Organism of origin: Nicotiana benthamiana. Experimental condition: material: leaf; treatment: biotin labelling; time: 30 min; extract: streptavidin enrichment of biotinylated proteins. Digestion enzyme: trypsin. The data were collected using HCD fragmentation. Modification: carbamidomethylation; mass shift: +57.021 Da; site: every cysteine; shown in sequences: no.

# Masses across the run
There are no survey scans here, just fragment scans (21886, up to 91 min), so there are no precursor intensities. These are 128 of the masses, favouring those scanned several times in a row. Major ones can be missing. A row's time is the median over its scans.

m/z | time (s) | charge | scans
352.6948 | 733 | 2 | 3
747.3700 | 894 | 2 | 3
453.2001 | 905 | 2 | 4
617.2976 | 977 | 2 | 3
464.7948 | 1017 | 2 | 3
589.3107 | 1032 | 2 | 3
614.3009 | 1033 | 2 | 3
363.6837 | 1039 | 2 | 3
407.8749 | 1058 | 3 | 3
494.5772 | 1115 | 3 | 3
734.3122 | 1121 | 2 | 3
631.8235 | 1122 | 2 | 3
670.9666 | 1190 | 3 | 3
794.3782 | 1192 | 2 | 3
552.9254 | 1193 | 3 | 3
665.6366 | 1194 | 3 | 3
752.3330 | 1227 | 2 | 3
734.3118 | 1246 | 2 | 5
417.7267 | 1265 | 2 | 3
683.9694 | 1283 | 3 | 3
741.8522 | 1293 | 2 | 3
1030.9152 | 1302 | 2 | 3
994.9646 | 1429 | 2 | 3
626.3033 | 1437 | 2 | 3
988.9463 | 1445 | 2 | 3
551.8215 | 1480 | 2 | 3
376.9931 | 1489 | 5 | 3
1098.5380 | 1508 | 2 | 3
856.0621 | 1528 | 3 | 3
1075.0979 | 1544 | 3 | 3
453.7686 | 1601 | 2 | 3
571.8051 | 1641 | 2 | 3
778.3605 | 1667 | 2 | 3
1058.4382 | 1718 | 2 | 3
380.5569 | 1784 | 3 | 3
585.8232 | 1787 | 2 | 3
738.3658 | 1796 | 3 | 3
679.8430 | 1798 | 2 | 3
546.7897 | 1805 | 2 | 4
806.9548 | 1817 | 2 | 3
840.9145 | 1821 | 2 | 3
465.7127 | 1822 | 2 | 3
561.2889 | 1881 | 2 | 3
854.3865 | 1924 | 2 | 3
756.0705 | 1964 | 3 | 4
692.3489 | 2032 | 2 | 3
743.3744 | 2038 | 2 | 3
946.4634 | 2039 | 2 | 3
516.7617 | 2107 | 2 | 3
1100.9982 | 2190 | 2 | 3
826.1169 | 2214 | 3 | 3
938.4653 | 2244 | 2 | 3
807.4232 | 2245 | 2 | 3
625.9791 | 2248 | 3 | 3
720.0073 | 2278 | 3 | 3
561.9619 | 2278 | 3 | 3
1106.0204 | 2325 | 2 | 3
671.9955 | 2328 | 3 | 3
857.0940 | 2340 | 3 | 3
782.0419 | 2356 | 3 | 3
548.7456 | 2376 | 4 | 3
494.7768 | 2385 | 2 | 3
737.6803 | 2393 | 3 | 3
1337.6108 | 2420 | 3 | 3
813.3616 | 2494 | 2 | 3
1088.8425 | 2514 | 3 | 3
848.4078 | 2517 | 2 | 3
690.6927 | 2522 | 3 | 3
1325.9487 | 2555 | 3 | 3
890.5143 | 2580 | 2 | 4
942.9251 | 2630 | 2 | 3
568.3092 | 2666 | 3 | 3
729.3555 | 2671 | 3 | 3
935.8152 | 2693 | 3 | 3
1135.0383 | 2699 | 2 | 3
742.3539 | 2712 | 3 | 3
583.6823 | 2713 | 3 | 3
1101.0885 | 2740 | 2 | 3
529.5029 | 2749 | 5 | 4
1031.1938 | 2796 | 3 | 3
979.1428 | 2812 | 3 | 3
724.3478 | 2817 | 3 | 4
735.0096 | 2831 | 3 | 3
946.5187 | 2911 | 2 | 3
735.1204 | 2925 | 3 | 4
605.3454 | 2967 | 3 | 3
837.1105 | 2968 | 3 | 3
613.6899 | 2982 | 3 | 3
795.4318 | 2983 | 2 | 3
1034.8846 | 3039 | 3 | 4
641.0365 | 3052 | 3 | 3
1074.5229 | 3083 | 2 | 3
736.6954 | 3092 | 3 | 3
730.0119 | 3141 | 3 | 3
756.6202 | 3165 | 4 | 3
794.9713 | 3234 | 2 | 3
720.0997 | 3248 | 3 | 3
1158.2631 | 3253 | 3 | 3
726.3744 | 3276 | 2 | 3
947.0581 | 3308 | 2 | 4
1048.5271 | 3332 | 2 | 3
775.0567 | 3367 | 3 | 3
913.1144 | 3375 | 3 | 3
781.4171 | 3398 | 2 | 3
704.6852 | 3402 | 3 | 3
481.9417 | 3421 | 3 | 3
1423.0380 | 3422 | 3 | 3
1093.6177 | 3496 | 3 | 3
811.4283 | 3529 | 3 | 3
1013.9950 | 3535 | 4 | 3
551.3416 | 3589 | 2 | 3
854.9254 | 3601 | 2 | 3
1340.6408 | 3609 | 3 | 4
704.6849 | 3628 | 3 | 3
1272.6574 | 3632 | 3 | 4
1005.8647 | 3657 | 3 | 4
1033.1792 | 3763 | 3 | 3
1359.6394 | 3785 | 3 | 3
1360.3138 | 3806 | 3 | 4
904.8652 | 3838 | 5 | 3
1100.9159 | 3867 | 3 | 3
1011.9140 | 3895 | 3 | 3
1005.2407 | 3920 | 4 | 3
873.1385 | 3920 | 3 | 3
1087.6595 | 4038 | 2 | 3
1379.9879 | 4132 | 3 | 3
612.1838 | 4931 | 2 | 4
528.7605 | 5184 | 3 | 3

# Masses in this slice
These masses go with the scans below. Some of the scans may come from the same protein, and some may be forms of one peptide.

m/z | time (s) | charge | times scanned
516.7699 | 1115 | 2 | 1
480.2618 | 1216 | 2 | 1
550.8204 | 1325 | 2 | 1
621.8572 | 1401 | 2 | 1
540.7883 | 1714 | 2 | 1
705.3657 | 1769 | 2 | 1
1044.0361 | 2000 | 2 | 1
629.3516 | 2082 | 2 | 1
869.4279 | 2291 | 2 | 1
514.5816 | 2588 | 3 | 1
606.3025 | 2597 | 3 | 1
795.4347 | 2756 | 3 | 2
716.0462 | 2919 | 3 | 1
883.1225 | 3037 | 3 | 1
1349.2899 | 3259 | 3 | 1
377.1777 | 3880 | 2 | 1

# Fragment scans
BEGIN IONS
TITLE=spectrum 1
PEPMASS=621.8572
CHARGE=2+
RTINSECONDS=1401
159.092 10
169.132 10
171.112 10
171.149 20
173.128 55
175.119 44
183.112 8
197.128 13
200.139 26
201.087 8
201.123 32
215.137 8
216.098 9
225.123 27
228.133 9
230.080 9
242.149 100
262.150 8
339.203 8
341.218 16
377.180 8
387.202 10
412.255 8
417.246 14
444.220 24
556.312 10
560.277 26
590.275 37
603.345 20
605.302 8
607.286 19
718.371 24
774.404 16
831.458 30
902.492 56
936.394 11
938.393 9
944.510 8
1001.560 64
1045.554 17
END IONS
Top hit: LQVALDSVQAAK [very strong]
Interpreted peaks: 417.246 (y4); 603.345 (y6); 718.371 (y7); 831.458 (y8); 902.492 (y9); 1001.560 (y10); 242.149 (b2); 341.218 (b3); 412.255 (b4); 200.139 (y2-H2O); 201.123 (y2-NH3); 556.312 (y11-H2O++); 225.123 (b2-NH3); 171.112 (internal-VA); 228.133 (internal-QV)

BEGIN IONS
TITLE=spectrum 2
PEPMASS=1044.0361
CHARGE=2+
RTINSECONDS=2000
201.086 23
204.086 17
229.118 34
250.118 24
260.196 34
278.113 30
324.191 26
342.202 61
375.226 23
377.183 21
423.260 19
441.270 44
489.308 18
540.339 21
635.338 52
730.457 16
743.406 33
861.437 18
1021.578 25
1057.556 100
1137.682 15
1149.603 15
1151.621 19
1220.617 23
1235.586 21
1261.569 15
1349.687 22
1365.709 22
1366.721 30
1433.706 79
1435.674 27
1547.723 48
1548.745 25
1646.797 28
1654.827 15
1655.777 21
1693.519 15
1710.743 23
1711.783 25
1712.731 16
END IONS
Top hit: EVLVVNPTGSNQVDPDYLK [very strong]
Interpreted peaks: 260.196 (y2); 423.260 (y3); 635.338 (y5); 1235.586 (y11); 1547.723 (y14); 1646.797 (y15); 229.118 (b2); 342.202 (b3); 441.270 (b4); 540.339 (b5); 324.191 (b3-H2O); 1220.617 (b12-H2O)

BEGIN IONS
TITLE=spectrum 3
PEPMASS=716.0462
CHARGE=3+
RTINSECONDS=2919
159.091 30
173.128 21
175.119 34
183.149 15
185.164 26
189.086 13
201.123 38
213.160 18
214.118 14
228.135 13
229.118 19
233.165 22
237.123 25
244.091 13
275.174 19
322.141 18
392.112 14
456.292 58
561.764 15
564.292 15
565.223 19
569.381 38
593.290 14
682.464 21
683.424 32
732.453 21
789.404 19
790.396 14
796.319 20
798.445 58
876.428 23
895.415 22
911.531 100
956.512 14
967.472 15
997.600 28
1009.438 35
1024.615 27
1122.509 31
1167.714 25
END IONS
Top hit: IDEM[Oxidation]YQVNLILDNLPAIR [very strong]
Interpreted peaks: 175.119 (y1); 456.292 (y4); 569.381 (y5); 683.424 (y6); 798.445 (y7); 911.531 (y8); 1024.615 (y9); 229.118 (b2); 796.319 (b6); 1009.438 (b8); 1122.509 (b9); 201.123 (a2); 214.118 (internal-VN); 228.135 (internal-QV); 392.112 (internal-DEM[Oxidation])

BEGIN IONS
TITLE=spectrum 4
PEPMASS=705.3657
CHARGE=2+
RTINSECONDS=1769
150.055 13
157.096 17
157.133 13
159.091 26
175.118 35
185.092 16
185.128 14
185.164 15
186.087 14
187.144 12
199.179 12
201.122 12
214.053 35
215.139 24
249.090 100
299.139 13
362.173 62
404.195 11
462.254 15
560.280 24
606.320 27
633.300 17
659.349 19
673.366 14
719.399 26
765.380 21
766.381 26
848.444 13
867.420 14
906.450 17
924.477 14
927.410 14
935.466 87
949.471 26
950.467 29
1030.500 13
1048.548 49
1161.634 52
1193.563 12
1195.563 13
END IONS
Top hit: TM[Oxidation]LLSESGIDLSK [very strong]
Interpreted peaks: 462.254 (y4); 935.466 (y9); 1048.548 (y10); 1161.634 (y11); 249.090 (b2); 362.173 (b3); 185.092 (b2-CH4SO); 673.366 (prec-CH4SO++); 201.122 (internal-LS)

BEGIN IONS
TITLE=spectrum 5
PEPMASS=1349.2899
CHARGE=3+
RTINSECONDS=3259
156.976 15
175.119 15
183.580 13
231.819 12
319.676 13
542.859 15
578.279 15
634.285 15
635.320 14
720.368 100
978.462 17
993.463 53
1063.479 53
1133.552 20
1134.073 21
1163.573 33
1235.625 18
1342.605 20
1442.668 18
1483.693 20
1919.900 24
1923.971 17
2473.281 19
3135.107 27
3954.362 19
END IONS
Top hit: no confident match

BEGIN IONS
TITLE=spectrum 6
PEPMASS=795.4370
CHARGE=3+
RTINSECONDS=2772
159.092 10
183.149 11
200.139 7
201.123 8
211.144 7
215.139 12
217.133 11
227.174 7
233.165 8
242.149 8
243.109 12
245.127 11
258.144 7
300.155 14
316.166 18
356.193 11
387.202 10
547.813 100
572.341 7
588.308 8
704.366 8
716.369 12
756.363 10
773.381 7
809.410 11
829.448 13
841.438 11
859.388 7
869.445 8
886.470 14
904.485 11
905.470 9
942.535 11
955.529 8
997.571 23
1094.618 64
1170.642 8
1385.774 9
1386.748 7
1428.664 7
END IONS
Top hit: FLDTNLSIPFAAPPLNTPSLQK [weak]
Interpreted peaks: 572.341 (y5); 997.571 (y9); 1094.618 (y10); 547.813 (y10++); 704.366 (b6); 904.485 (b8); 258.144 (y2-NH3); 773.381 (b7-H2O); 886.470 (b8-H2O); 233.165 (a2); 183.149 (internal-IP-CO); 201.123 (internal-LS); 211.144 (internal-IP); 217.133 (internal-PF-CO); 242.149 (internal-LQ); 245.127 (internal-PF); 316.166 (internal-PFA); 387.202 (internal-PFAA)

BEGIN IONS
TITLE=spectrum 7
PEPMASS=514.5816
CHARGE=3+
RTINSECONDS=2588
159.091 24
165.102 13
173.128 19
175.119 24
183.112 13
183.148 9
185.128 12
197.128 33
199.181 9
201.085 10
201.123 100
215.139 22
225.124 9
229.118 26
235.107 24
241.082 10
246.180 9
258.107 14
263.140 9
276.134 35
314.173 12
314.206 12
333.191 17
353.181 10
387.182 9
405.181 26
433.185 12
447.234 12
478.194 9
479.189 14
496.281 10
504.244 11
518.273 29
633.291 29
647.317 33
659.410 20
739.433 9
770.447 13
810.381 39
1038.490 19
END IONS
Top hit: DIFQEVYEANWK [very strong]
Interpreted peaks: 333.191 (y2); 447.234 (y3); 518.273 (y4); 647.317 (y5); 810.381 (y6); 1038.490 (y8); 229.118 (b2); 504.244 (b4); 633.291 (b5); 201.123 (a2); 201.085 (internal-EA); 258.107 (internal-QE); 263.140 (internal-VY); 276.134 (internal-FQ); 478.194 (internal-YEAN); 159.091 (imm W)

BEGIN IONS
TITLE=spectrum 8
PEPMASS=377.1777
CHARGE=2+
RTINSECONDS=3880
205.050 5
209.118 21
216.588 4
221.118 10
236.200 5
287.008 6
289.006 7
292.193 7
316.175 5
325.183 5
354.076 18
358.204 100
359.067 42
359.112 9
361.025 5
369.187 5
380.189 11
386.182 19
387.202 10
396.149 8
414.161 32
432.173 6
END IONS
Top hit: unknown

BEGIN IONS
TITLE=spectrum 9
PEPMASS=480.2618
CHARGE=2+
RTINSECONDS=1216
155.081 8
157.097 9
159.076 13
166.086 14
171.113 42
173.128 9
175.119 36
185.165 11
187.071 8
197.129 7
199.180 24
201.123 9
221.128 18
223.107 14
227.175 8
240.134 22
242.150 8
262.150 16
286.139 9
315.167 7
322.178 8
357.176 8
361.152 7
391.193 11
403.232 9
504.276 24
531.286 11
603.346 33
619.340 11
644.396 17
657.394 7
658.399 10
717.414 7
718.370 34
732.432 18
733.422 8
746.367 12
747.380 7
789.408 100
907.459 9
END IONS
Top hit: AVADVLESR [very strong]
Interpreted peaks: 175.119 (y1); 262.150 (y2); 391.193 (y3); 504.276 (y4); 603.346 (y5); 718.370 (y6); 789.408 (y7); 171.113 (b2); 242.150 (b3); 357.176 (b4); 159.076 (internal-AD-CO); 187.071 (internal-AD); 286.139 (internal-VAD)

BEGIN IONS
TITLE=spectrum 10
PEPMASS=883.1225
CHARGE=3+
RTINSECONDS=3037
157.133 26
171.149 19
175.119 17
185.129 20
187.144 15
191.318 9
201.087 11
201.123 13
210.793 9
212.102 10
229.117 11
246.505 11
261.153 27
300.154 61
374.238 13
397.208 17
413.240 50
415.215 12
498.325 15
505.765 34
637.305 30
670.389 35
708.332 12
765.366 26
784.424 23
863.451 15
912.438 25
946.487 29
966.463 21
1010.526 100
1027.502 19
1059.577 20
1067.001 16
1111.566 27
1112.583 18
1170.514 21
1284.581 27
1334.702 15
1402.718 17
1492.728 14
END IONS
Top hit: AIDLLYDAALVSSGFTPENPAQLGGK [strong]
Interpreted peaks: 261.153 (y3); 374.238 (y4); 670.389 (y7); 784.424 (y8); 1010.526 (y10); 505.765 (y10++); 1111.566 (y11); 1402.718 (y14); 185.129 (b2); 300.154 (b3); 413.240 (b4); 946.487 (b9); 1059.577 (b10); 157.133 (a2); 201.123 (internal-ID-CO); 212.102 (internal-NP); 229.117 (internal-ID)

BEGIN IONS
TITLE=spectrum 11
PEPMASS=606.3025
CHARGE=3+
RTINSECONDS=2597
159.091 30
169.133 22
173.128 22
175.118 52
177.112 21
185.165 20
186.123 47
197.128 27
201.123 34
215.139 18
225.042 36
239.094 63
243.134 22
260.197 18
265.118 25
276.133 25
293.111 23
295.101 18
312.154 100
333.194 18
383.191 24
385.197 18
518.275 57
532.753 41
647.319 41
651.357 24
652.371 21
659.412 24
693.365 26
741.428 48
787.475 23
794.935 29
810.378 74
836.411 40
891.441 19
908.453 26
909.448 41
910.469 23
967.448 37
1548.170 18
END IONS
Compared with scan 7, this peptide measures about 275.16 Da heavier. Recurring here: that scan's y2, y4, y5 and y6. Shifted by that mass: scan 7's b5 to 908.453 (b7 here).
Top hit: FKDIFQEVYEANWK [strong]
Interpreted peaks: 333.194 (y2); 518.275 (y4); 647.319 (y5); 810.378 (y6); 909.448 (y7); 651.357 (b5); 908.453 (b7); 891.441 (b7-NH3); 159.091 (imm W)

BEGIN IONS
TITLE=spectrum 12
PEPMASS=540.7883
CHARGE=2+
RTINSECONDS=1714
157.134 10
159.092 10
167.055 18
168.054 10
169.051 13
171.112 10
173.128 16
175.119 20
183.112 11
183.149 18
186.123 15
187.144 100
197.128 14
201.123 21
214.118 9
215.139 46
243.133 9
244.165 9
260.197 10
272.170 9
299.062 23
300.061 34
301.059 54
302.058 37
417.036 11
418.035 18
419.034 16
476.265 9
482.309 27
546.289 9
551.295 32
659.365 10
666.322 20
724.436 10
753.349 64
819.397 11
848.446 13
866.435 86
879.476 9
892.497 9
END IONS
Top hit: TLLSDAGFTR [very strong]
Interpreted peaks: 175.119 (y1); 551.295 (y5); 666.322 (y6); 753.349 (y7); 866.435 (y8); 215.139 (b2); 197.128 (b2-H2O); 187.144 (a2); 173.128 (internal-LS-CO); 183.112 (internal-LS-H2O); 201.123 (internal-LS)

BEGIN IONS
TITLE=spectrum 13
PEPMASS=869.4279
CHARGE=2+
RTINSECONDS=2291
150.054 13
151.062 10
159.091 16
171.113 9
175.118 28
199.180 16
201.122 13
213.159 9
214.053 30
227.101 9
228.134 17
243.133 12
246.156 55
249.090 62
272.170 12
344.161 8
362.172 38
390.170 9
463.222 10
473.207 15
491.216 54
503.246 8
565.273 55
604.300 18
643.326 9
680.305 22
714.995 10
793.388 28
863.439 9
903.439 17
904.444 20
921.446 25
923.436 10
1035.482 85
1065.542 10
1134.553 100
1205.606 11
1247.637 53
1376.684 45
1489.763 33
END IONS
Top hit: TM[Oxidation]LEIVNQLDGFDAR [very strong]
Interpreted peaks: 175.118 (y1); 246.156 (y2); 565.273 (y5); 680.305 (y6); 793.388 (y7); 921.446 (y8); 1035.482 (y9); 1134.553 (y10); 1247.637 (y11); 1376.684 (y12); 1489.763 (y13); 249.090 (b2); 362.172 (b3); 491.216 (b4); 604.300 (b5); 903.439 (y8-H2O); 344.161 (b3-H2O); 473.207 (b4-H2O); 463.222 (a4); 213.159 (internal-IV); 243.133 (internal-LE); 390.170 (internal-M[Oxidation]LE)

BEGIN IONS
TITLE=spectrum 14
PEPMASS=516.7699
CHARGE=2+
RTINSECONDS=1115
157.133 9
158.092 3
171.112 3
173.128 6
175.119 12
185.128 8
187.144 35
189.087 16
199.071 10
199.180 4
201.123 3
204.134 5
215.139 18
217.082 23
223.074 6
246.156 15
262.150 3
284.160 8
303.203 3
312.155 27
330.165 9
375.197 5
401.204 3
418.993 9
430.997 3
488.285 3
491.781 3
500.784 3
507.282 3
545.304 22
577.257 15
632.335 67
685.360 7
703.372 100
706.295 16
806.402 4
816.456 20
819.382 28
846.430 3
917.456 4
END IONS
Top hit: DTIASGIEAR [very strong]
Interpreted peaks: 175.119 (y1); 246.156 (y2); 375.197 (y3); 488.285 (y4); 545.304 (y5); 632.335 (y6); 703.372 (y7); 816.456 (y8); 217.082 (b2); 330.165 (b3); 401.204 (b4); 158.092 (y1-NH3); 685.360 (y7-H2O); 199.071 (b2-H2O); 312.155 (b3-H2O); 189.087 (a2); 157.133 (internal-IA-CO); 171.112 (internal-GI); 185.128 (internal-IA); 187.144 (internal-TI-CO); 215.139 (internal-TI)

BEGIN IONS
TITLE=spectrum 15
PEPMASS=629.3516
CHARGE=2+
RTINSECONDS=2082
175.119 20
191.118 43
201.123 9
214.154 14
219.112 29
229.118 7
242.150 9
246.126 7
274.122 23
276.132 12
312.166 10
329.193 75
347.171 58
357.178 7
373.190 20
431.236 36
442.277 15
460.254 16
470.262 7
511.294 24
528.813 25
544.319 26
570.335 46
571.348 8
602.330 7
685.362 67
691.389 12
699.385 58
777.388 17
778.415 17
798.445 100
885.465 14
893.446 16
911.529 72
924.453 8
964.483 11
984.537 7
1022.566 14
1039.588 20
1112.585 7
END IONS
Top hit: AFQILDQIPGR [very strong]
Interpreted peaks: 175.119 (y1); 329.193 (y3); 442.277 (y4); 570.335 (y5); 685.362 (y6); 798.445 (y7); 911.529 (y8); 1039.588 (y9); 219.112 (b2); 347.171 (b3); 460.254 (b4); 312.166 (y3-NH3); 1022.566 (y9-NH3); 511.294 (y9-H2O++); 191.118 (a2); 201.123 (internal-LD-CO); 214.154 (internal-QI-CO); 229.118 (internal-LD); 242.150 (internal-QI); 276.132 (internal-FQ); 357.178 (internal-LDQ); 470.262 (internal-QILD)

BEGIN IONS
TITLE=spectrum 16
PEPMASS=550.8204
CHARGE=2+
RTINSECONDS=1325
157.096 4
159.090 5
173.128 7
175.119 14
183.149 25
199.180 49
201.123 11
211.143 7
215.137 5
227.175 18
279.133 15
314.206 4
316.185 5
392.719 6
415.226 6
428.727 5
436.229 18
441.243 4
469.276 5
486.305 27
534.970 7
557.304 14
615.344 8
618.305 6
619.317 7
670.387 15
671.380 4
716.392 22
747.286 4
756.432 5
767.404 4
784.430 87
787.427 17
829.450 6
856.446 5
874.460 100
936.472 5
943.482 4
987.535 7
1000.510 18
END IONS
Top hit: LLSATEPTLR [very strong]
Interpreted peaks: 175.119 (y1); 486.305 (y4); 716.392 (y6); 787.427 (y7); 874.460 (y8); 987.535 (y9); 227.175 (b2); 314.206 (b3); 469.276 (y4-NH3); 856.446 (y8-H2O); 428.727 (y8-H2O++); 199.180 (a2); 173.128 (internal-LS-CO); 201.123 (internal-LS); 215.137 (internal-TL)

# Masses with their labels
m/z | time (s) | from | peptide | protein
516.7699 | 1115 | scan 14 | DTIASGIEAR | alanine transaminase (A0A1S4CQD2)
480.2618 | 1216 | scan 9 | AVADVLESR | Bifunctional aspartokinase/homoserine dehydrogenase, chloroplastic-like (A0A1U7WD14)
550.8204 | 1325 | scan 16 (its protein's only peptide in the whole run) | LLSATEPTLR | Fumarylacetoacetase (A0A1U7UNH4) (rests on one peptide)
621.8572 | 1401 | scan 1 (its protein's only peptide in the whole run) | LQVALDSVQAAK | K(+) efflux antiporter 2, chloroplastic-like (A0A1U7VP63) (rests on one peptide)
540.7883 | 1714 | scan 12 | TLLSDAGFTR | Clustered mitochondria protein homolog isoform X1 (A0A1U7V186)
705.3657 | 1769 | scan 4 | TM[Oxidation]LLSESGIDLSK | Bifunctional aspartokinase/homoserine dehydrogenase, chloroplastic-like (A0A1U7WD14)
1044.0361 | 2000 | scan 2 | EVLVVNPTGSNQVDPDYLK | Bifunctional aspartokinase/homoserine dehydrogenase, chloroplastic-like (A0A1U7WD14)
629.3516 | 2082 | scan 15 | AFQILDQIPGR | alanine transaminase (A0A1S4CQD2)
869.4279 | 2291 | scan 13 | TM[Oxidation]LEIVNQLDGFDAR | 26S protease regulatory subunit 7 homolog A-like (A0A1U7XDM0)
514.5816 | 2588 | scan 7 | DIFQEVYEANWK | Isocitrate dehydrogenase [NADP] (P50218)
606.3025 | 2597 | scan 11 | FKDIFQEVYEANWK | Isocitrate dehydrogenase [NADP] (P50218)
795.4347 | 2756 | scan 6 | FLDTNLSIPFAAPPLNTPSLQK (uncertain) | Norsolorinic acid reductase B (A0A1U7Y7R8), if the peptide is right
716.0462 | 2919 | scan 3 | IDEM[Oxidation]YQVNLILDNLPAIR | Transmembrane 9 superfamily member (A0A1U7W6T4)
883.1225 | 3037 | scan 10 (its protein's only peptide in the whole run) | AIDLLYDAALVSSGFTPENPAQLGGK | Heat shock protein 90-6, mitochondrial (A0A1S3XXX9) (rests on one peptide)
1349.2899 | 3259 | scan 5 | unassigned | -
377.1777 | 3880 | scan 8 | unassigned | -

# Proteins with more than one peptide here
- Scans 2, 4 and 9: 3 peptides of Bifunctional aspartokinase/homoserine dehydrogenase, chloroplastic-like (LOC104226285, A0A1U7WD14, Nicotiana sylvestris). These scans cover residues 238-256, 464-472 and 604-616 of its 919 residues.
- Scans 7 and 11: 2 peptides of Isocitrate dehydrogenase [NADP] (P50218, Nicotiana tabacum). These scans cover residues 225-238 of its 415 residues.
- Scans 14 and 15: 2 peptides of alanine transaminase (LOC107821527, A0A1S4CQD2, Nicotiana tabacum). These scans cover residues 158-168 and 184-193 of its 543 residues.